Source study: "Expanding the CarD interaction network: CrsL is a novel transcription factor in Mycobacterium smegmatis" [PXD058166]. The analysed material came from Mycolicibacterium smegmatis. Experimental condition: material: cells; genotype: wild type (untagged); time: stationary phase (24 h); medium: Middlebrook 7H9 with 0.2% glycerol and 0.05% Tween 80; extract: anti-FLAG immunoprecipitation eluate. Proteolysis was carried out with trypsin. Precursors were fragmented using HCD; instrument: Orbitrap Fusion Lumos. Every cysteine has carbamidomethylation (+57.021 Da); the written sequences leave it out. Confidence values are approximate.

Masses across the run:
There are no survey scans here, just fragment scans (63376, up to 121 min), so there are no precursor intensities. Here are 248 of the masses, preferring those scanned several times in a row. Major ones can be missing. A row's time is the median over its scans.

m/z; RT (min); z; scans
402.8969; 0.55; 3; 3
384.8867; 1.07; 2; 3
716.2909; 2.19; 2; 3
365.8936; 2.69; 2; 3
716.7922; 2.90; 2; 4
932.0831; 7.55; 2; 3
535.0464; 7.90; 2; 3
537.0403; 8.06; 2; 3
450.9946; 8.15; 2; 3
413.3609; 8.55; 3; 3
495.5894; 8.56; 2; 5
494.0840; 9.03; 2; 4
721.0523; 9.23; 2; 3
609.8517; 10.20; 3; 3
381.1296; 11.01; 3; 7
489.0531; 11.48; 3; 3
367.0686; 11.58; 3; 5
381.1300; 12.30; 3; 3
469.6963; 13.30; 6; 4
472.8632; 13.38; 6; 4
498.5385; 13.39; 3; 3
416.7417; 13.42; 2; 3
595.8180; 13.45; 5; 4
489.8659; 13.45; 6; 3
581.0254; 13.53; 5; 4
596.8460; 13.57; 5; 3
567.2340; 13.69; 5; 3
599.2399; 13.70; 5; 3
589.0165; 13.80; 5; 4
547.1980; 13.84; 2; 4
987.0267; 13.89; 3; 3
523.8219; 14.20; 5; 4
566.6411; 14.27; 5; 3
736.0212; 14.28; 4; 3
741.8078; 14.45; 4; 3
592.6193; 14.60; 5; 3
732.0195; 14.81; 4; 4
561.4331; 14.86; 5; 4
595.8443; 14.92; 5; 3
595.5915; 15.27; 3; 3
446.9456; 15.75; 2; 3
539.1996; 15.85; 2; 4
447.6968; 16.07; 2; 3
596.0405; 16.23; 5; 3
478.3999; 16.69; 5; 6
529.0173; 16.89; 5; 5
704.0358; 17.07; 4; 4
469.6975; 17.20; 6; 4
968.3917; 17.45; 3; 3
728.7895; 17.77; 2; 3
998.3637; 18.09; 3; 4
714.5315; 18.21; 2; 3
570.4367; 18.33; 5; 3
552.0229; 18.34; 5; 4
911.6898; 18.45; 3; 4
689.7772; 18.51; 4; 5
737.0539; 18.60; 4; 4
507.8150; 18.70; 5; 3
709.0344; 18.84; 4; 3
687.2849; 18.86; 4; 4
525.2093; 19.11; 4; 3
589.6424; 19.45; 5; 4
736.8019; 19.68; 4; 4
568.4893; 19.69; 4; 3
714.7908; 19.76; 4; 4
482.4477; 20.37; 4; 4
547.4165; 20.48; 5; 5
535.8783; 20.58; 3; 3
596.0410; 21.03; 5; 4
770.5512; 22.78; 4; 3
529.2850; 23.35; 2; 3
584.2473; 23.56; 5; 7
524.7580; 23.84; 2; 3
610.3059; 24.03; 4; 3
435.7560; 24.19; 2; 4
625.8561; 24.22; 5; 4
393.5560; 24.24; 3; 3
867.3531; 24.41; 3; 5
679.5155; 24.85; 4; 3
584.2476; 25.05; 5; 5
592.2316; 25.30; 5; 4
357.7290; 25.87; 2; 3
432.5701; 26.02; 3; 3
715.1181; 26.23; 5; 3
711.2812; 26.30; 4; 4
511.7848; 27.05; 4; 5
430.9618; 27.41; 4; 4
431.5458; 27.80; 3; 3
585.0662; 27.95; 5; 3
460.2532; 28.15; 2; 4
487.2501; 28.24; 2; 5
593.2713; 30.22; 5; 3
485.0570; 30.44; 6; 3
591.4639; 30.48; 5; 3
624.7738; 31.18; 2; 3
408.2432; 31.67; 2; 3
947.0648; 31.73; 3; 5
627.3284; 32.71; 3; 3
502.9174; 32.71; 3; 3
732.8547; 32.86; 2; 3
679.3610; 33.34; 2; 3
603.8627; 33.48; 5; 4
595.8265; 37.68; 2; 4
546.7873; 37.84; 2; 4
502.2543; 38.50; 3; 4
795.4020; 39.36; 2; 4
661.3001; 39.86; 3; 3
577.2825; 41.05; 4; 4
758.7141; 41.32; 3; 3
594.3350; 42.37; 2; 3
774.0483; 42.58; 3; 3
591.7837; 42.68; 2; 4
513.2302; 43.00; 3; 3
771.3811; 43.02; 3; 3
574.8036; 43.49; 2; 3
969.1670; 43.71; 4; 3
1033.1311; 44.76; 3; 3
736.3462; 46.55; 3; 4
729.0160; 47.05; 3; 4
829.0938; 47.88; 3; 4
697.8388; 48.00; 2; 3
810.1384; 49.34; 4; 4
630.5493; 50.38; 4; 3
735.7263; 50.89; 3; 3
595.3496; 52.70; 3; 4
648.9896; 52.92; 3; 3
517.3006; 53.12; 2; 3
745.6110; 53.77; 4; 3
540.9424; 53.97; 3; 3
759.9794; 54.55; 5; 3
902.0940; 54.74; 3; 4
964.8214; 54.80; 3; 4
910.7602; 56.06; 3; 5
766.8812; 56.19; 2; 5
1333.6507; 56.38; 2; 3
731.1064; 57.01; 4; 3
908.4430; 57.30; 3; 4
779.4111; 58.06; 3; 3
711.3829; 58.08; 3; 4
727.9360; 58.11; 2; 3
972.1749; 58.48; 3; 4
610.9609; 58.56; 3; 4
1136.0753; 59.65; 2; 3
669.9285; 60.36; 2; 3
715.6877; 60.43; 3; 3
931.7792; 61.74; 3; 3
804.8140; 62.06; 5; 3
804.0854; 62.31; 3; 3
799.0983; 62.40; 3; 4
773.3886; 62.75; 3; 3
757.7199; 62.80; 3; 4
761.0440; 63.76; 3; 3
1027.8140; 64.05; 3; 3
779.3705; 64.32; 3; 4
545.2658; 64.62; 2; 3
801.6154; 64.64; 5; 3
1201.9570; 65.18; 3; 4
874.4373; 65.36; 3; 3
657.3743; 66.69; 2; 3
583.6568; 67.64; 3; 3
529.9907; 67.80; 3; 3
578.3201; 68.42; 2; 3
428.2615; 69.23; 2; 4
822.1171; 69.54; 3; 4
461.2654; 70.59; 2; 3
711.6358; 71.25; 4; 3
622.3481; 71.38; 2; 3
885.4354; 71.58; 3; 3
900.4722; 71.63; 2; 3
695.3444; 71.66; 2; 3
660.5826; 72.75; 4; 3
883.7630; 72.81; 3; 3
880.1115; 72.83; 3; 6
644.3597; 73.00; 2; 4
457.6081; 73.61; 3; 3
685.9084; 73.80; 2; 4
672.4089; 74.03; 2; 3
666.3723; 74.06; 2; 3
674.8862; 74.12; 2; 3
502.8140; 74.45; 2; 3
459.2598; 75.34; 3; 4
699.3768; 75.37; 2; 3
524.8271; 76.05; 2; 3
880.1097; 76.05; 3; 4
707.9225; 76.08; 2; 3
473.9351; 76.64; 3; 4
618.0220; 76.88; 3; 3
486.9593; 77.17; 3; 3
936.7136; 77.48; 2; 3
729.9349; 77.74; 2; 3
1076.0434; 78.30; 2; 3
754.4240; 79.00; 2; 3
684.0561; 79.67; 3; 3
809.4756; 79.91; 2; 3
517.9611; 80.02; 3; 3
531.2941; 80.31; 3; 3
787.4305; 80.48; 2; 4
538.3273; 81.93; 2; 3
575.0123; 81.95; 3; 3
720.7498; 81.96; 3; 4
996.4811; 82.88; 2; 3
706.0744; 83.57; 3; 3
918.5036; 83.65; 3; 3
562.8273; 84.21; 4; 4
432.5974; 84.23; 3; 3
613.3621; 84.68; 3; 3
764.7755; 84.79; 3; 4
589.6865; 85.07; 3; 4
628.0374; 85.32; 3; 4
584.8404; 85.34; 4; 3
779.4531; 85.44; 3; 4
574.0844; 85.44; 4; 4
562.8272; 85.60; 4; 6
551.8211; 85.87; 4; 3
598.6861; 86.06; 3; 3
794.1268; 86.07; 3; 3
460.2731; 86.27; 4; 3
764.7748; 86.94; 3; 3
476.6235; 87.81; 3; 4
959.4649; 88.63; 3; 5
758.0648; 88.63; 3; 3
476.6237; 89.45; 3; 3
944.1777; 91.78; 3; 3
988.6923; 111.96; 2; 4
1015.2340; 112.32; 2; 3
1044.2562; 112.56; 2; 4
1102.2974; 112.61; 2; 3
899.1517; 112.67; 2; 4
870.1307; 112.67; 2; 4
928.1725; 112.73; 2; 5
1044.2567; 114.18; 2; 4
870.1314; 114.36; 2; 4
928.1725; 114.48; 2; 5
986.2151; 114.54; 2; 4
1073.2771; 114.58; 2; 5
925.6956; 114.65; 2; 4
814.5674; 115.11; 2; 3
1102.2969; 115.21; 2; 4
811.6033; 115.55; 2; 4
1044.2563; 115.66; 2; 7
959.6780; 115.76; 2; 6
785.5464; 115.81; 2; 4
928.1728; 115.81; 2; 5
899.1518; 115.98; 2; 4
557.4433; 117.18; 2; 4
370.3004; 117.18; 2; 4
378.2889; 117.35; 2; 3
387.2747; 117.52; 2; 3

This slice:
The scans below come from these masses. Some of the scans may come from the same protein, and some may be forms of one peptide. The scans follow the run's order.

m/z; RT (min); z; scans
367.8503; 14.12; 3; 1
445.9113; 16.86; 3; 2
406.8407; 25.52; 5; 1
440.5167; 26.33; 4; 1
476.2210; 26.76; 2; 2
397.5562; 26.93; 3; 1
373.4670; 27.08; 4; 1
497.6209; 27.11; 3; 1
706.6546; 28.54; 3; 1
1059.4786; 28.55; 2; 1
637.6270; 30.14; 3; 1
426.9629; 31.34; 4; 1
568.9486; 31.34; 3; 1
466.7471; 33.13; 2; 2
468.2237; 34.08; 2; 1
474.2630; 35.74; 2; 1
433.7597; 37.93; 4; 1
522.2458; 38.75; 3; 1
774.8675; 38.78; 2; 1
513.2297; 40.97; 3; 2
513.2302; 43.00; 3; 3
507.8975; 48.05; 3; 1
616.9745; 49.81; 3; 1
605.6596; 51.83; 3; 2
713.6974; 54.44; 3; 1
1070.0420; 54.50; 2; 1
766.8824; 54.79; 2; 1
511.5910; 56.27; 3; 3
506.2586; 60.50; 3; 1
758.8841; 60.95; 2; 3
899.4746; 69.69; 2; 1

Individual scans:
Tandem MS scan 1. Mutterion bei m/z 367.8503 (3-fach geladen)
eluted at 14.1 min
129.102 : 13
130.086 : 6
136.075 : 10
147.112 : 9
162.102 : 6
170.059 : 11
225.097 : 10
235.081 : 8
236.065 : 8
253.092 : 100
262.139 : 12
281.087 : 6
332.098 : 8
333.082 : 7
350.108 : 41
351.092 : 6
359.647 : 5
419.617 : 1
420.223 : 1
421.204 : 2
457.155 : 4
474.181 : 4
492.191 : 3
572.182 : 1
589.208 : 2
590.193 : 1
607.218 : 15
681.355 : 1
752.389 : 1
Best match: WYADKQYK
Estimated confidence: 0.90
Protein: Small ribosomal subunit protein uS3 (rpsC, A0QSD7)
Identified fragments: 147.112 = y1, 681.355 = y5, 752.389 = y6, 129.102 = y1-18, 130.086 = y1-17, 420.223 = y3-18, 421.204 = y3-17, 136.075 = Imm-Y

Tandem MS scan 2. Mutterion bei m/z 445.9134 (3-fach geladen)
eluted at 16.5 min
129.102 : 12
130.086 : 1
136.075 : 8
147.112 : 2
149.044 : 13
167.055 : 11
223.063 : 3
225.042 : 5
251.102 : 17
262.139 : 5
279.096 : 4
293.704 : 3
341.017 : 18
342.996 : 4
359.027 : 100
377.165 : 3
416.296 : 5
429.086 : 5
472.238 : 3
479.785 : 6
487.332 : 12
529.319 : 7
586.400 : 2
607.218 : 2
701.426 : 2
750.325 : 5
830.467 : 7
Best match: DYVKEDVAIRK
Estimated confidence: 0.99
Protein: Small ribosomal subunit protein uS3 (rpsC, A0QSD7)
Identified fragments: 147.112 = y1, 416.296 = y3, 487.332 = y4, 586.400 = y5, 293.704 = y5(2+), 701.426 = y6, 830.467 = y7, 479.785 = y8(2+), 529.319 = y9(2+), 279.096 = b2, 750.325 = b6, 129.102 = y1-18, 130.086 = y1-17, 251.102 = a2, 472.238 = int(VKED), 136.075 = Imm-Y

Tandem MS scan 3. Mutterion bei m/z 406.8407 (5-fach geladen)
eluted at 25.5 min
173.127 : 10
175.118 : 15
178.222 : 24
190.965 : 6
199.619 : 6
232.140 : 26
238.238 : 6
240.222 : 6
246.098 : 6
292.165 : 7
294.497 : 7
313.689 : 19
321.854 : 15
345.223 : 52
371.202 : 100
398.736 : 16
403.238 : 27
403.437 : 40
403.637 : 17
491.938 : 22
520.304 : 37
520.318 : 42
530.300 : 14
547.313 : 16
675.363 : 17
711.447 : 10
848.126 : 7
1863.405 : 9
Best match: DRVRVDIHTARPGIVIGR
Estimated confidence: 0.90
Protein: Small ribosomal subunit protein uS3 (rpsC, A0QSD7)
Identified fragments: 175.118 = y1, 232.140 = y2, 345.223 = y3, 711.447 = y7, 520.318 = y10(2+), 371.202 = b3, 313.689 = b5(2+), 491.938 = b13(3+), 403.238 = precursor-18(5+), 403.437 = precursor-17(5+), 403.637 = precursor-17(5+) iso1

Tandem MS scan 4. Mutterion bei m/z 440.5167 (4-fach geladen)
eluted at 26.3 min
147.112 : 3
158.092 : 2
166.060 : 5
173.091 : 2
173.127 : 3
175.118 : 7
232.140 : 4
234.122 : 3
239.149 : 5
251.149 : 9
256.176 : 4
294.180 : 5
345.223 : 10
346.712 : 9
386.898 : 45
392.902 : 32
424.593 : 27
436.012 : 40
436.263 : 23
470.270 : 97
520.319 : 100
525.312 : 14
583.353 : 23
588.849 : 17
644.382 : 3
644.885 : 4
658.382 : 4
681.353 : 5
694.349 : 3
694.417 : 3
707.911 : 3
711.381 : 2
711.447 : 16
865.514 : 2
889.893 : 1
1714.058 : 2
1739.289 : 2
Compared with scan 3, this peptide measures about 271.13 Da lighter. Shared peaks include scan 3's y1, y2, y3, y7 and y10(2+).
Best match: VRVDIHTARPGIVIGR
Estimated confidence: 0.99
Protein: Small ribosomal subunit protein uS3 (rpsC, A0QSD7)
Identified fragments: 175.118 = y1, 232.140 = y2, 345.223 = y3, 711.447 = y7, 520.319 = y10(2+), 588.849 = y11(2+), 392.902 = y11(3+), 256.176 = b2, 470.270 = b4, 583.353 = b5, 658.382 = b12(2+), 707.911 = b13(2+), 158.092 = y1-17, 694.417 = y7-17, 239.149 = b2-17, 436.012 = precursor-18(4+), 436.263 = precursor-17(4+), 173.091 = int(TA), 251.149 = int(IH)

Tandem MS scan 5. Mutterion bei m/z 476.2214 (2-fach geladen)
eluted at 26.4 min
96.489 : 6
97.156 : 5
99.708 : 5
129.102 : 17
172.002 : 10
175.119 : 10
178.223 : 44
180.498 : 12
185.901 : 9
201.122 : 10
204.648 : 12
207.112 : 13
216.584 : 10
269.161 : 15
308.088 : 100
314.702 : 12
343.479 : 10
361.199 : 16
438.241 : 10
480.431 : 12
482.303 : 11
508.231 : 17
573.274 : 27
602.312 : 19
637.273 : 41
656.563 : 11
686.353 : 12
Best match: GGSLEM(+15.99)WR
Estimated confidence: 0.99
Protein: Rmt2 (rmt2, Q2YHI2)
Identified fragments: 175.119 = y1, 361.199 = y2, 508.231 = y3, 637.273 = y4, 573.274 = y4-64

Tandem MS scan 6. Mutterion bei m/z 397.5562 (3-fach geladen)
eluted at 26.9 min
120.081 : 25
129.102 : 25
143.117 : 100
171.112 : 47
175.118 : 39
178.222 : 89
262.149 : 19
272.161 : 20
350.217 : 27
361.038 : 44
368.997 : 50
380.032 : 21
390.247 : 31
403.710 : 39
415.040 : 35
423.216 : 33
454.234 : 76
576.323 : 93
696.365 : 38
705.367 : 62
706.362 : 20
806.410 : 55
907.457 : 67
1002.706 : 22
Best match: LGITTEWKSR
Estimated confidence: 0.99
Protein: Small ribosomal subunit protein uS3 (rpsC, A0QSD7)
Identified fragments: 175.118 = y1, 262.149 = y2, 390.247 = y3, 576.323 = y4, 705.367 = y5, 806.410 = y6, 403.710 = y6(2+), 907.457 = y7, 454.234 = y7(2+), 171.112 = b2, 143.117 = a2, 272.161 = int(GIT)

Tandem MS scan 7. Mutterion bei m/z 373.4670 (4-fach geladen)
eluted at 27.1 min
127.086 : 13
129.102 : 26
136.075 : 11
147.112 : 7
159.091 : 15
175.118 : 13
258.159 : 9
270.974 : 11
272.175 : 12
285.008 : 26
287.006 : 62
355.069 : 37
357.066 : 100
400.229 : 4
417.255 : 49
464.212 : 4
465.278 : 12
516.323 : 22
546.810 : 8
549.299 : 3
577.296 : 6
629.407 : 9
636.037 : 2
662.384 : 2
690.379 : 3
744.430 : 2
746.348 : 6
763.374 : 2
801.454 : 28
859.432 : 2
Best match: VWIYKGDIVGGKR
Estimated confidence: 0.99
Protein: Small ribosomal subunit protein uS3 (rpsC, A0QSD7)
Identified fragments: 175.118 = y1, 417.255 = y4, 516.323 = y5, 629.407 = y6, 744.430 = y7, 801.454 = y8, 465.278 = y9(2+), 546.810 = y10(2+), 400.229 = y4-17, 258.159 = a2, 464.212 = int(YKGD), 136.075 = Imm-Y, 159.091 = Imm-W

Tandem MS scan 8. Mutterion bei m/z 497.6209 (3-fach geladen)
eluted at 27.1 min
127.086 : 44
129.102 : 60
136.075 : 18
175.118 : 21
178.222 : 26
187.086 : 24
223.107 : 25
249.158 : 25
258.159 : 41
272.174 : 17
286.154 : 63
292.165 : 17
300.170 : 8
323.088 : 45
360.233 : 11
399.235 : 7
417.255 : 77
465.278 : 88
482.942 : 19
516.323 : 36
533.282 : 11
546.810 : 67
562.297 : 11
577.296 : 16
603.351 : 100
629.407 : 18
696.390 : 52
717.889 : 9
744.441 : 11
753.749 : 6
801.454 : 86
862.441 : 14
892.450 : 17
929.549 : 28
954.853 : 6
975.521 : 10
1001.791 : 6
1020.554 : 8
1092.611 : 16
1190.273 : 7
The same neutral mass as scan 7, in a different charge state and at about the same time. Shared peaks include scan 7's y1, y4, y5, y6, y8, y9(2+) and y10(2+).
Best match: VWIYKGDIVGGKR
Estimated confidence: 0.99
Protein: Small ribosomal subunit protein uS3 (rpsC, A0QSD7)
Identified fragments: 175.118 = y1, 360.233 = y3, 417.255 = y4, 516.323 = y5, 629.407 = y6, 801.454 = y8, 929.549 = y9, 465.278 = y9(2+), 1092.611 = y10, 546.810 = y10(2+), 603.351 = y11(2+), 696.390 = y12(2+), 286.154 = b2, 399.235 = b3, 562.297 = b4, 862.441 = b7, 975.521 = b8, 258.159 = a2, 272.174 = int(WI-28), 292.165 = int(YK), 300.170 = int(WI), 136.075 = Imm-Y

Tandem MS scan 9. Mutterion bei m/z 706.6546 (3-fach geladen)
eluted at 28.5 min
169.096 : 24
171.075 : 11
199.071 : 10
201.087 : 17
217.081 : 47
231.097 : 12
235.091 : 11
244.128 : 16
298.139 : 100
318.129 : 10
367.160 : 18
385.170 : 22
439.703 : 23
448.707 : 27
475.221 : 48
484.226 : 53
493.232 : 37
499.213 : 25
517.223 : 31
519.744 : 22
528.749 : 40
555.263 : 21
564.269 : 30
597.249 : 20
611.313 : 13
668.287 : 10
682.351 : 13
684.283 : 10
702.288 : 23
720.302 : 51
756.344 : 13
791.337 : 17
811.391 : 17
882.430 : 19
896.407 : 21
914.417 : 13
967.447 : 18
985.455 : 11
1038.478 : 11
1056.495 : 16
Best match: AATSDAPAAGTAAAAEAPAESTES
Estimated confidence: 0.90
Protein: Small ribosomal subunit protein uS3 (rpsC, A0QSD7)
Identified fragments: 235.091 = y2, 720.302 = y7, 791.337 = y8, 244.128 = b3, 517.223 = b6, 756.344 = b9, 914.417 = b11, 985.455 = b12, 1056.495 = b13, 217.081 = y2-18, 318.129 = y3-18, 702.288 = y7-18, 499.213 = b6-18, 896.407 = b11-18, 967.447 = b12-18, 1038.478 = b13-18, 298.139 = int(EAP), 385.170 = int(PAES)

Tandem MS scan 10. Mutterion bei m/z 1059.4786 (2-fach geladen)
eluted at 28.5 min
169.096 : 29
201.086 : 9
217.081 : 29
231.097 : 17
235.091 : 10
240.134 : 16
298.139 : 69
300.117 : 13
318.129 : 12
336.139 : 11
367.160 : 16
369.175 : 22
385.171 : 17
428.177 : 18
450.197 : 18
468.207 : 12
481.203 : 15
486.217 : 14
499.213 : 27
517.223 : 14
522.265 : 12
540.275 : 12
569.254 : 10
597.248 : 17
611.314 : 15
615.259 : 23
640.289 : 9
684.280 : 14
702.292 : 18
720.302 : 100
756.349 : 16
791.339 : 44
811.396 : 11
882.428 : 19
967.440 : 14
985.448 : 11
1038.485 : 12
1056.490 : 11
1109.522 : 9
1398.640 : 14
The same neutral mass as scan 9, at another charge and at about the same time. The peaks in common include scan 9's b6, b9, b12, b13, y2, y7 and y8.
Best match: AATSDAPAAGTAAAAEAPAESTES
Estimated confidence: 0.90
Protein: Small ribosomal subunit protein uS3 (rpsC, A0QSD7)
Identified fragments: 235.091 = y2, 336.139 = y3, 720.302 = y7, 791.339 = y8, 517.223 = b6, 756.349 = b9, 985.448 = b12, 1056.490 = b13, 1398.640 = b17, 217.081 = y2-18, 318.129 = y3-18, 702.292 = y7-18, 428.177 = b5-18, 499.213 = b6-18, 967.440 = b12-18, 1038.485 = b13-18, 1109.522 = b14-18, 169.096 = int(AP), 201.086 = int(AE), 231.097 = int(TE), 240.134 = int(APA), 298.139 = int(EAP), 369.175 = int(AEAP), 385.171 = int(PAES), 486.217 = int(PAEST), 615.259 = int(PAESTE)

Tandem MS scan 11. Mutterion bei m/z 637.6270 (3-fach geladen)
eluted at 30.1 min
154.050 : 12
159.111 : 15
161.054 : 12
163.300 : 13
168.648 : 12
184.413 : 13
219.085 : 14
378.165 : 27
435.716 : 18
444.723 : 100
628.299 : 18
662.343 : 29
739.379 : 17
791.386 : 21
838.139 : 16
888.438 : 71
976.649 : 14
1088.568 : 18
Best match: SVTM(+15.99)TADDSVPEETSIGR
Estimated confidence: 0.60
Protein: Rmt2 (rmt2, Q2YHI2), if the peptide is right
Identified fragments: 662.343 = y6, 791.386 = y7, 888.438 = y8, 444.723 = y8(2+), 435.716 = y8-18(2+), 159.111 = a2

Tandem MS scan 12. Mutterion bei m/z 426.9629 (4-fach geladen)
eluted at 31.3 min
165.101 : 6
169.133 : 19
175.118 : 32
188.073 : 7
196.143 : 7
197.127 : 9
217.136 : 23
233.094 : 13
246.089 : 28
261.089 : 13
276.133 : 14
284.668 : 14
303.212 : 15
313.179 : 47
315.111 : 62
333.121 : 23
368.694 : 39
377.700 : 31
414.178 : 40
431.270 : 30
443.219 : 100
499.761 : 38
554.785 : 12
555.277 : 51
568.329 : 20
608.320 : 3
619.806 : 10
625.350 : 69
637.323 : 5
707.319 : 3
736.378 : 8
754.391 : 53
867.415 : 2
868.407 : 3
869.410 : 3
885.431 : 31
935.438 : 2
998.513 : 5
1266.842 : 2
Best match: MNSVFQIMEGHQKR
Estimated confidence: 0.99
Protein: Rmt2 (rmt2, Q2YHI2)
Identified fragments: 175.118 = y1, 303.212 = y2, 431.270 = y3, 568.329 = y4, 284.668 = y4(2+), 625.350 = y5, 313.179 = y5(2+), 754.391 = y6, 377.700 = y6(2+), 885.431 = y7, 443.219 = y7(2+), 998.513 = y8, 499.761 = y8(2+), 637.323 = y10(2+), 246.089 = b2, 333.121 = b3, 707.319 = b6, 608.320 = y5-17, 736.378 = y6-18, 368.694 = y6-18(2+), 867.415 = y7-18, 868.407 = y7-17, 554.785 = y9-18(2+), 555.277 = y9-17(2+), 315.111 = b3-18, 414.178 = b4-18, 233.094 = int(ME-28), 261.089 = int(ME), 276.133 = int(FQ), 869.410 = y7-17 iso1

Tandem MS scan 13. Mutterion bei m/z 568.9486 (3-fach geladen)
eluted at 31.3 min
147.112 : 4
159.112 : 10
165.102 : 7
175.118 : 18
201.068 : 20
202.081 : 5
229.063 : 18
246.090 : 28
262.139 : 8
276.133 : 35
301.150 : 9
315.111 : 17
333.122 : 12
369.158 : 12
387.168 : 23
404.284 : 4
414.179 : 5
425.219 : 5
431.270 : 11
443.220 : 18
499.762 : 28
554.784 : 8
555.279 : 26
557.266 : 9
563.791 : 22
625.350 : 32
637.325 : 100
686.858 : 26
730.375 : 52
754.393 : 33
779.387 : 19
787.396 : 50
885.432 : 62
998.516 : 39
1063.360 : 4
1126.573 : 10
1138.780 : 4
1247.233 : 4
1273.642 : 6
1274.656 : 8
Same neutral mass as scan 12, in a different charge state and at about the same time. Shared peaks include scan 12's y3, y5, y6, y7, y7(2+), y8, y8(2+) and y10(2+).
Best match: MNSVFQIMEGHQKR
Estimated confidence: 0.99
Protein: Rmt2 (rmt2, Q2YHI2)
Identified fragments: 175.118 = y1, 431.270 = y3, 625.350 = y5, 754.393 = y6, 885.432 = y7, 443.220 = y7(2+), 998.516 = y8, 499.762 = y8(2+), 1126.573 = y9, 563.791 = y9(2+), 1273.642 = y10, 637.325 = y10(2+), 686.858 = y11(2+), 730.375 = y12(2+), 787.396 = y13(2+), 246.090 = b2, 333.122 = b3, 554.784 = y9-18(2+), 555.279 = y9-17(2+), 229.063 = b2-17, 315.111 = b3-18, 414.179 = b4-18, 202.081 = int(NS), 276.133 = int(FQ), 301.150 = int(NSV), 1274.656 = y10 iso1

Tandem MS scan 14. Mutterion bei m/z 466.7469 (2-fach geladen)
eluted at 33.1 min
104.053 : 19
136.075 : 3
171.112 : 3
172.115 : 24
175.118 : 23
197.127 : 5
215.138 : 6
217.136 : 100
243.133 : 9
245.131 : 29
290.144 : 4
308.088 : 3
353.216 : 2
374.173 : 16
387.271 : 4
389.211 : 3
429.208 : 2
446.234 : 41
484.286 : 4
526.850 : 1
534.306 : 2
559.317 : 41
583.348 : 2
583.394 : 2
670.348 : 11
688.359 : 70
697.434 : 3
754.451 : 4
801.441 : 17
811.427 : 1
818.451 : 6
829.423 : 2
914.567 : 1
Best match: MLEIGVDR
Estimated confidence: 0.99
Protein: Rmt2 (rmt2, Q2YHI2)
Identified fragments: 175.118 = y1, 290.144 = y2, 389.211 = y3, 446.234 = y4, 559.317 = y5, 688.359 = y6, 801.441 = y7, 245.131 = b2, 374.173 = b3, 429.208 = y4-17, 670.348 = y6-18, 217.136 = a2, 171.112 = int(IG), 215.138 = int(LE-28), 243.133 = int(LE), 104.053 = Imm-M

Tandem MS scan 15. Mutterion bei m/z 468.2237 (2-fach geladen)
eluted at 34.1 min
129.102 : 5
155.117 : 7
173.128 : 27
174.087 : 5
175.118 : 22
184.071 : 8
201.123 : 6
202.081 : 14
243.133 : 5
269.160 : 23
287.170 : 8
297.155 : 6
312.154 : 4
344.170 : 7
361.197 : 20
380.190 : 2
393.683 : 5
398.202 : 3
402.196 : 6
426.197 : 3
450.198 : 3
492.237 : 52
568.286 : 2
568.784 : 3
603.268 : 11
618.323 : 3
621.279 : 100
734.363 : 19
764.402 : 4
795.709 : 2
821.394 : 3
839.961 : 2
Against scan 5, this peptide measures about 16.00 Da lighter. Recurring here: that scan's y1 and y2. Moved by the same mass: scan 5's y3 to 492.237, y4 to 621.279.
Best match: GGSLEMWR
Estimated confidence: 0.99
Protein: Rmt2 (rmt2, Q2YHI2)
Identified fragments: 175.118 = y1, 361.197 = y2, 492.237 = y3, 621.279 = y4, 734.363 = y5, 821.394 = y6, 202.081 = b3, 344.170 = y2-17, 603.268 = y4-18, 402.196 = y6-18(2+), 184.071 = b3-18, 297.155 = b4-18, 426.197 = b5-18, 174.087 = a3, 173.128 = int(SL-28), 201.123 = int(SL), 243.133 = int(LE)

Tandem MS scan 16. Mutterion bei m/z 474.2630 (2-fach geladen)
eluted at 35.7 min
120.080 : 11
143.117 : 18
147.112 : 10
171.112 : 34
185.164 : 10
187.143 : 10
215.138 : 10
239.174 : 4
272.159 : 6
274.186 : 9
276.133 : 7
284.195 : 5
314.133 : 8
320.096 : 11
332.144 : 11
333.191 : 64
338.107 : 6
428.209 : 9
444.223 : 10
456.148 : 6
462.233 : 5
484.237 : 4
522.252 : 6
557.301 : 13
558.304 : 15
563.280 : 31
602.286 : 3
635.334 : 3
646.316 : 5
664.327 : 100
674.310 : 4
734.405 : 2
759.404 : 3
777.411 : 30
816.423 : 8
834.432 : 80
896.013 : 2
Compared with scan 6, this peptide measures about 243.14 Da lighter. Recurring here: scan 6's b2. Moved by the same mass: scan 6's y3 to 147.112 (y1 here), y4 to 333.191 (y2 here), y5 to 462.233 (y3 here), y6 to 563.280 (y4 here), y7 to 664.327 (y5 here).
Best match: LGITTEWK
Estimated confidence: 0.99
Protein: Small ribosomal subunit protein uS3 (rpsC, A0QSD7)
Identified fragments: 147.112 = y1, 333.191 = y2, 462.233 = y3, 563.280 = y4, 664.327 = y5, 777.411 = y6, 834.432 = y7, 171.112 = b2, 284.195 = b3, 444.223 = y3-18, 646.316 = y5-18, 759.404 = y6-18, 816.423 = y7-18, 143.117 = a2, 187.143 = int(IT-28), 215.138 = int(IT), 272.159 = int(GIT), 314.133 = int(TTE-18), 332.144 = int(TTE)

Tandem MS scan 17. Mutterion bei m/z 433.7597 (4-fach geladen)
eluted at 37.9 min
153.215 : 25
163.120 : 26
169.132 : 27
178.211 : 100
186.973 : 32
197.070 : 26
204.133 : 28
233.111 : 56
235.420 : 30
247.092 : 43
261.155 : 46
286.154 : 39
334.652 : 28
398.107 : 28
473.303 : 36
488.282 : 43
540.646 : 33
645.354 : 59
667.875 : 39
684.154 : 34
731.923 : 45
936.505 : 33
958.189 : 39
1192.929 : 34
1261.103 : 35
Best match: IGVKVWIYKGDIVGGK
Estimated confidence: 0.90
Protein: Small ribosomal subunit protein uS3 (rpsC, A0QSD7)
Identified fragments: 204.133 = y2, 261.155 = y3, 473.303 = y5, 645.354 = y7, 936.505 = y9, 667.875 = y12(2+), 731.923 = y13(2+), 488.282 = y13(3+), 286.154 = y6-17(2+)

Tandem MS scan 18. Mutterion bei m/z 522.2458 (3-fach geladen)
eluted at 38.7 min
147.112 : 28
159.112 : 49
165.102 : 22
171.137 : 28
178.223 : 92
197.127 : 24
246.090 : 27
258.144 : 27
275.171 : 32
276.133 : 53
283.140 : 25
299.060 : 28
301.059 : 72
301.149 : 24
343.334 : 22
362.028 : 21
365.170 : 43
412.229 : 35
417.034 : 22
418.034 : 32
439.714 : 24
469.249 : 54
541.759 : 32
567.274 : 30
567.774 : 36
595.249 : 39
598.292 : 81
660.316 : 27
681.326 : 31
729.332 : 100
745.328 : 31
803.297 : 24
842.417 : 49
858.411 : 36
Relative to scan 12, this peptide measures about 140.11 Da lighter. The peaks in common include scan 12's b2. Moved by the same mass, divided by the ion's charge: scan 12's y7 to 745.328 (y6 here), y8 to 858.411 (y7 here), y10(2+) to 567.274 (y9(2+) here).
Best match: MNSVFQIM(+15.99)EGHQK
Estimated confidence: 0.98
Protein: Rmt2 (rmt2, Q2YHI2)
Identified fragments: 147.112 = y1, 275.171 = y2, 412.229 = y3, 469.249 = y4, 598.292 = y5, 745.328 = y6, 858.411 = y7, 567.274 = y9(2+), 660.316 = y11(2+), 246.090 = b2, 258.144 = y2-17, 681.326 = y6-64, 283.140 = int(NSV-18), 301.149 = int(NSV), 567.774 = y9(2+) iso1

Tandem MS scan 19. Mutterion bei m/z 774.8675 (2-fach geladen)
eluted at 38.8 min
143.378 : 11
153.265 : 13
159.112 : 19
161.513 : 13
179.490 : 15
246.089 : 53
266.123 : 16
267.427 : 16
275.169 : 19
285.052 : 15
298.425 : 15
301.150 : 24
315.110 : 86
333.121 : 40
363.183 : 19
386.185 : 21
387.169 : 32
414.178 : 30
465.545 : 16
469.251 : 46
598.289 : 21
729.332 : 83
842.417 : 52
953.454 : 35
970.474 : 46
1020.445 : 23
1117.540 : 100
Against scan 18, this peptide measures about 16.00 Da lighter. Shared peaks include scan 18's b2, y2, y4 and y5. Shifted by that mass: scan 18's y6 to 729.332, y7 to 842.417.
Best match: MNSVFQIMEGHQK
Estimated confidence: 0.99
Protein: Rmt2 (rmt2, Q2YHI2)
Identified fragments: 275.169 = y2, 469.251 = y4, 598.289 = y5, 729.332 = y6, 842.417 = y7, 970.474 = y8, 1117.540 = y9, 246.089 = b2, 333.121 = b3, 953.454 = y8-17, 315.110 = b3-18, 414.178 = b4-18, 266.123 = int(HQ), 301.150 = int(NSV)

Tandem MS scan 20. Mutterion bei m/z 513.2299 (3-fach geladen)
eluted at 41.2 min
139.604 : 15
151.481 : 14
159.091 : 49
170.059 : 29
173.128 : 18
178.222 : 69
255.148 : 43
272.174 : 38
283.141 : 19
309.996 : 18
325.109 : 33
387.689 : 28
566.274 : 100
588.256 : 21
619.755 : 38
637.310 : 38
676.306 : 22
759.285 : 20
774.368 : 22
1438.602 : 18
Best match: WLM(+15.99)DAMHAPYMR
Estimated confidence: 0.45
Other candidates: WLMDAM(+15.99)HAPYMR (confidence 0.45)
Positional isomers that this scan does not fully resolve.
Protein: Rmt2 (rmt2, Q2YHI2)
Identified fragments under the best match: 566.274 = y4, 637.310 = y5, 774.368 = y6, 387.689 = y6(2+), 619.755 = y10(2+), 676.306 = y11(2+), 272.174 = a2, 159.091 = Imm-W

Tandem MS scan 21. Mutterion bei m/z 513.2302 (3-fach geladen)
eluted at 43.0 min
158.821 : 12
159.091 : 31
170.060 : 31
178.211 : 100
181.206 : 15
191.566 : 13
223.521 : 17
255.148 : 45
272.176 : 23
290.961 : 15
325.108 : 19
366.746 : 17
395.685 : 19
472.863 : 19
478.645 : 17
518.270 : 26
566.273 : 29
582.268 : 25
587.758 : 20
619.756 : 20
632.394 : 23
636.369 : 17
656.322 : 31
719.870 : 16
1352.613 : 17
Best match: WLMDAMHAPYM(+15.99)R
Estimated confidence: 0.75
Other candidates: WLMDAM(+15.99)HAPYMR (confidence 0.10); WLM(+15.99)DAMHAPYMR (confidence 0.05)
Positional isomers that this scan does not fully resolve.
Protein: Rmt2 (rmt2, Q2YHI2)
Identified fragments under the best match: 582.268 = y4, 395.685 = y6(2+), 619.756 = y10(2+), 518.270 = y4-64, 587.758 = y10-64(2+), 272.176 = a2, 159.091 = Imm-W

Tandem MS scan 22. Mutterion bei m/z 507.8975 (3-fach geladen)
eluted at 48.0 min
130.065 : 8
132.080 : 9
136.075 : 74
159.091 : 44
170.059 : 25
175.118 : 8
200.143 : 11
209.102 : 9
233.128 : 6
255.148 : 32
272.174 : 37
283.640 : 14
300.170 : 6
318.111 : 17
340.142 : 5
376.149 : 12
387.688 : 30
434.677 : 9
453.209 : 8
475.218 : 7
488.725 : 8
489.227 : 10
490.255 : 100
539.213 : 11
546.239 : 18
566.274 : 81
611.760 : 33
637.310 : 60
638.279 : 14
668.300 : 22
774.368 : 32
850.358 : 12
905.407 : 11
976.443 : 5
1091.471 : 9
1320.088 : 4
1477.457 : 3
Best match: WLMDAMHAPYMR
Estimated confidence: 0.99
Protein: Rmt2 (rmt2, Q2YHI2)
Identified fragments: 175.118 = y1, 566.274 = y4, 283.640 = y4(2+), 637.310 = y5, 774.368 = y6, 387.688 = y6(2+), 905.407 = y7, 453.209 = y7(2+), 976.443 = y8, 488.725 = y8(2+), 1091.471 = y9, 611.760 = y10(2+), 668.300 = y11(2+), 300.170 = b2, 546.239 = b4, 272.174 = a2, 209.102 = int(HA), 318.111 = int(MDA), 340.142 = int(AMH), 136.075 = Imm-Y, 159.091 = Imm-W, 489.227 = y8(2+) iso1

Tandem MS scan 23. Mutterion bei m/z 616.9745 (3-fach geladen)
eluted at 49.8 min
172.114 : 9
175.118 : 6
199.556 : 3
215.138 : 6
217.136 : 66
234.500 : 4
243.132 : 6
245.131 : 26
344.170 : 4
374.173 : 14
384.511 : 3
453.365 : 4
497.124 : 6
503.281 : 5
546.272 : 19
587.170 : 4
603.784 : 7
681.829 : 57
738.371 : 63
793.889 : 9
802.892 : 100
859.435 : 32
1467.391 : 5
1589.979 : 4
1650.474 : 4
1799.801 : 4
Relative to scan 14, this peptide measures about 916.42 Da heavier. Shared peaks include scan 14's b2, b3 and y1.
Best match: MLEIGVDRGGSLEMWR
Estimated confidence: 0.90
Protein: Rmt2 (rmt2, Q2YHI2)
Identified fragments: 175.118 = y1, 546.272 = y9(2+), 603.784 = y10(2+), 681.829 = y12(2+), 738.371 = y13(2+), 802.892 = y14(2+), 859.435 = y15(2+), 245.131 = b2, 374.173 = b3, 344.170 = y2-17, 793.889 = y14-18(2+), 217.136 = a2, 215.138 = int(LE-28), 243.132 = int(LE)

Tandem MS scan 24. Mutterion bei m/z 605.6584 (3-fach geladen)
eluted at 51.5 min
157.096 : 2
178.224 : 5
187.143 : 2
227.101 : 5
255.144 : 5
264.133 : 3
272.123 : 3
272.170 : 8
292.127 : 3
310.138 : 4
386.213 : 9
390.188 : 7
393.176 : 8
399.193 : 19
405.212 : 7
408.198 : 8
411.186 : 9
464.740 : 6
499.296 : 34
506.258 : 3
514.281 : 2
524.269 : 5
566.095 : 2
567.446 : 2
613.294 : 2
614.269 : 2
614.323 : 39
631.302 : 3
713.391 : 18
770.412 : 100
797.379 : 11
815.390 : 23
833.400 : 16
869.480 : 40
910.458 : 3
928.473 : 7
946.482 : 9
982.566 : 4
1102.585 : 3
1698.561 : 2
Best match: QYLPETTIVGVDINPR
Estimated confidence: 0.99
Protein: Rmt2 (rmt2, Q2YHI2)
Identified fragments: 272.170 = y2, 386.213 = y3, 499.296 = y4, 614.323 = y5, 713.391 = y6, 770.412 = y7, 869.480 = y8, 982.566 = y9, 292.127 = b2, 405.212 = b3, 631.302 = b5, 833.400 = b7, 946.482 = b8, 255.144 = y2-17, 613.294 = b5-18, 815.390 = b7-18, 928.473 = b8-18, 264.133 = a2, 157.096 = int(VG), 227.101 = int(PE), 272.123 = int(GVD)

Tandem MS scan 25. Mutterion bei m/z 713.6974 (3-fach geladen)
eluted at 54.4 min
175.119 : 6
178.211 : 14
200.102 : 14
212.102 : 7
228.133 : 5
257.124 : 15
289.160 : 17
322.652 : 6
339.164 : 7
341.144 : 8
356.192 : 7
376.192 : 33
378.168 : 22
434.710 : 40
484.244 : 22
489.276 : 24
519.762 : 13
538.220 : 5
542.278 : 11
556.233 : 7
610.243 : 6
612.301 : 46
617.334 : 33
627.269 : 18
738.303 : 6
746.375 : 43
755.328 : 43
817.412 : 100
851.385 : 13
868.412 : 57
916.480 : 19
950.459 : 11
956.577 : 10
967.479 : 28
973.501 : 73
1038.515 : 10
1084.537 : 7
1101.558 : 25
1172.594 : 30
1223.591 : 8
Best match: NPESQAQLVAQGVAEQLSNR
Estimated confidence: 0.95
Protein: Small ribosomal subunit protein uS3 (rpsC, A0QSD7)
Identified fragments: 175.119 = y1, 289.160 = y2, 376.192 = y3, 489.276 = y4, 617.334 = y5, 746.375 = y6, 817.412 = y7, 916.480 = y8, 973.501 = y9, 1101.558 = y10, 1172.594 = y11, 212.102 = b2, 341.144 = b3, 556.233 = b5, 627.269 = b6, 755.328 = b7, 868.412 = b8, 967.479 = b9, 1038.515 = b10, 1223.591 = b12, 1084.537 = y10-17, 542.278 = y10-18(2+), 538.220 = b5-18, 610.243 = b6-17, 738.303 = b7-17, 851.385 = b8-17, 950.459 = b9-17, 200.102 = int(QA), 228.133 = int(GVA), 257.124 = int(AQG), 356.192 = int(VAQG)

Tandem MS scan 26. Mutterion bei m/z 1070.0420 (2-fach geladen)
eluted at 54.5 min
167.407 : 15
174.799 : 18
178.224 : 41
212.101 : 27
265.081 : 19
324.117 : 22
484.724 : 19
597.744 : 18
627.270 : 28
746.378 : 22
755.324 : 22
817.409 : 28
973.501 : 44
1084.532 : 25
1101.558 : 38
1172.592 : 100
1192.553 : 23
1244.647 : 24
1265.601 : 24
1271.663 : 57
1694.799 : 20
Same neutral mass as scan 25, at another charge and at about the same time. The peaks in common include that scan's b2, b6, b7, y6, y7, y9, y10 and y11.
Best match: NPESQAQLVAQGVAEQLSNR
Estimated confidence: 0.90
Protein: Small ribosomal subunit protein uS3 (rpsC, A0QSD7)
Identified fragments: 746.378 = y6, 817.409 = y7, 973.501 = y9, 1101.558 = y10, 1172.592 = y11, 1271.663 = y12, 212.101 = b2, 627.270 = b6, 755.324 = b7, 1084.532 = y10-17, 324.117 = b3-17

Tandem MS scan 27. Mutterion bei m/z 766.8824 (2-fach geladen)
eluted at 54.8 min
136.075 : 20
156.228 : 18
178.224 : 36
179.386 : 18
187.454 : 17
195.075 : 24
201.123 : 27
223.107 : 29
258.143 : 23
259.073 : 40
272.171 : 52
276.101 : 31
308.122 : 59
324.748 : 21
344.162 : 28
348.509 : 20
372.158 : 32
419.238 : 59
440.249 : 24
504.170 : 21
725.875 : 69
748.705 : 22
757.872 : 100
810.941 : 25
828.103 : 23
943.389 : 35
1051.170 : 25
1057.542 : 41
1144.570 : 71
Best match: QM(+15.99)ISSFQYLFPR
Estimated confidence: 0.90
Protein: Rmt2 (rmt2, Q2YHI2)
Identified fragments: 272.171 = y2, 419.238 = y3, 1057.542 = y8, 1144.570 = y9, 276.101 = b2, 259.073 = b2-17, 372.158 = b3-17, 757.872 = precursor-18(2+), 201.123 = int(IS), 136.075 = Imm-Y

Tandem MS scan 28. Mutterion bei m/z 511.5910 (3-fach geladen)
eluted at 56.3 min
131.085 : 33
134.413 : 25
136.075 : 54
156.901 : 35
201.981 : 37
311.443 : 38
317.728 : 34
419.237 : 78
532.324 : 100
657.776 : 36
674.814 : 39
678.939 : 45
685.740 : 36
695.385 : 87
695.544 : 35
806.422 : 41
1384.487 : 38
Best match: QM(+15.99)ISSFQYLFPR
Estimated confidence: 0.90
Protein: Rmt2 (rmt2, Q2YHI2)
Identified fragments: 419.237 = y3, 532.324 = y4, 695.385 = y5, 806.422 = y6-17, 136.075 = Imm-Y

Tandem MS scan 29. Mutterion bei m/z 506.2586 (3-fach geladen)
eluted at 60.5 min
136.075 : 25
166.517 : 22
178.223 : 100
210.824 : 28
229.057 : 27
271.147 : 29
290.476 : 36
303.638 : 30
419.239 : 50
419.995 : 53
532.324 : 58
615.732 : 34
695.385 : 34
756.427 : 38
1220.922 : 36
Against scan 28, the neutral mass is about 16.00 Da lighter. Shared peaks include that scan's y3, y4 and y5.
Best match: QMISSFQYLFPR
Estimated confidence: 0.90
Protein: Rmt2 (rmt2, Q2YHI2)
Identified fragments: 419.239 = y3, 532.324 = y4, 695.385 = y5, 136.075 = Imm-Y

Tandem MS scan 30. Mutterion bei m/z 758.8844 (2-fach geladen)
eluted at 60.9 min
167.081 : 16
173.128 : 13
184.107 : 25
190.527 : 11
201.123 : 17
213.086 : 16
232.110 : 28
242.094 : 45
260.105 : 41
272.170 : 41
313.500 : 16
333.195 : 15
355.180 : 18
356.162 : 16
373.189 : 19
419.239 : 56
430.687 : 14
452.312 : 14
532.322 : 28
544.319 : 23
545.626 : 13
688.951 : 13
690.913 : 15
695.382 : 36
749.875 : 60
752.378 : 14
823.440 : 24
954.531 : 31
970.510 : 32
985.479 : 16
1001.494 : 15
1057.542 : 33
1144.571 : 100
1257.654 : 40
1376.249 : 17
The same neutral mass as scan 29, at another charge and at about the same time. Recurring here: scan 29's y3, y4 and y5.
Best match: QMISSFQYLFPR
Estimated confidence: 0.99
Protein: Rmt2 (rmt2, Q2YHI2)
Identified fragments: 272.170 = y2, 419.239 = y3, 532.322 = y4, 695.382 = y5, 823.440 = y6, 970.510 = y7, 1057.542 = y8, 1144.571 = y9, 1257.654 = y10, 260.105 = b2, 373.189 = b3, 242.094 = b2-18, 355.180 = b3-18, 356.162 = b3-17, 232.110 = a2, 749.875 = precursor-18(2+), 173.128 = int(IS-28), 201.123 = int(IS)

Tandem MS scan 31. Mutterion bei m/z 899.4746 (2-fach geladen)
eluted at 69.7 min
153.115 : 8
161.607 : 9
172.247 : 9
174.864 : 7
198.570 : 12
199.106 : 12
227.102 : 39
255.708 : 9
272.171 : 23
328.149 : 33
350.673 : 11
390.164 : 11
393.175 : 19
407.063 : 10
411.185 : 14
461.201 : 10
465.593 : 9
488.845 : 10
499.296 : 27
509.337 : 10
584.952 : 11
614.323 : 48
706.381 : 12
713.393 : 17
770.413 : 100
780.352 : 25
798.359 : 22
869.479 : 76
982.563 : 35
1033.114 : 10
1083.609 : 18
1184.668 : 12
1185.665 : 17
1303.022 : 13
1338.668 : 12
Compared with scan 24, the neutral mass is about 17.02 Da lighter. Shared peaks include that scan's y2, y4, y5, y6, y7, y8 and y9.
Best match: (-17.03)-QYLPETTIVGVDINPR
Estimated confidence: 0.99
Protein: Rmt2 (rmt2, Q2YHI2)
Identified fragments: 272.171 = y2, 499.296 = y4, 614.323 = y5, 713.393 = y6, 770.413 = y7, 869.479 = y8, 982.563 = y9, 1083.609 = y10, 1184.668 = y11, 798.359 = b7-18, 199.106 = int(PE-28), 227.102 = int(PE), 328.149 = int(PET), 1185.665 = y11 iso1

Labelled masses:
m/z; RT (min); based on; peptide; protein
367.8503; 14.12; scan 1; WYADKQYK; rpsC
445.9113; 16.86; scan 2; DYVKEDVAIRK; rpsC
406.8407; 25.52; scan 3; DRVRVDIHTARPGIVIGR; rpsC
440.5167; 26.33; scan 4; VRVDIHTARPGIVIGR; rpsC
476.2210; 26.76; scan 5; GGSLEM(+15.99)WR; rmt2
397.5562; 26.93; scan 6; LGITTEWKSR; rpsC
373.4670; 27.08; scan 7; VWIYKGDIVGGKR; rpsC
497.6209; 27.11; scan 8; VWIYKGDIVGGKR; rpsC
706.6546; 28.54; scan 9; AATSDAPAAGTAAAAEAPAESTES; rpsC
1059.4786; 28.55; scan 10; AATSDAPAAGTAAAAEAPAESTES; rpsC
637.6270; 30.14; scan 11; SVTM(+15.99)TADDSVPEETSIGR (uncertain); rmt2, if the peptide is right
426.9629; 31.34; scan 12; MNSVFQIMEGHQKR; rmt2
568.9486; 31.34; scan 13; MNSVFQIMEGHQKR; rmt2
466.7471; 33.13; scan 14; MLEIGVDR; rmt2
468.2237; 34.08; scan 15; GGSLEMWR; rmt2
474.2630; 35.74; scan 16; LGITTEWK; rpsC
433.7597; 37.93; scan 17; IGVKVWIYKGDIVGGK; rpsC
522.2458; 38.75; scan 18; MNSVFQIM(+15.99)EGHQK; rmt2
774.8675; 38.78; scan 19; MNSVFQIMEGHQK; rmt2
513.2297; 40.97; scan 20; WLM(+15.99)DAMHAPYMR (site uncertain); rmt2
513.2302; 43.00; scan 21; WLMDAMHAPYM(+15.99)R (site uncertain); rmt2
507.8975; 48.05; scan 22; WLMDAMHAPYMR; rmt2
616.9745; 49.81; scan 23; MLEIGVDRGGSLEMWR; rmt2
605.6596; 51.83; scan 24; QYLPETTIVGVDINPR; rmt2
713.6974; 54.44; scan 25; NPESQAQLVAQGVAEQLSNR; rpsC
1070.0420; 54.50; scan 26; NPESQAQLVAQGVAEQLSNR; rpsC
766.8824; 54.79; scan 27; QM(+15.99)ISSFQYLFPR; rmt2
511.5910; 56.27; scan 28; QM(+15.99)ISSFQYLFPR; rmt2
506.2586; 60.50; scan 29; QMISSFQYLFPR; rmt2
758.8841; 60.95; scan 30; QMISSFQYLFPR; rmt2
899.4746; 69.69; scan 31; (-17.03)-QYLPETTIVGVDINPR; rmt2

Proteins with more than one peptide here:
- Scans 1, 2, 3, 4, 6, 7, 8, 9, 10, 16, 17, 25 and 26: 10 peptides of Small ribosomal subunit protein uS3 (rpsC, A0QSD7). These scans cover residues 12-40, 61-78, 107-126, 196-212 and 252-275 of its 275 residues.
- Scans 5, 12, 13, 14, 15, 18, 19, 20, 21, 22, 23, 24, 27, 28, 29, 30 and 31: 8 peptides of Rmt2 (rmt2, Q2YHI2). These scans cover residues 115-146, 193-204 and 237-262 of its 302 residues. Scan 11 may belong here too.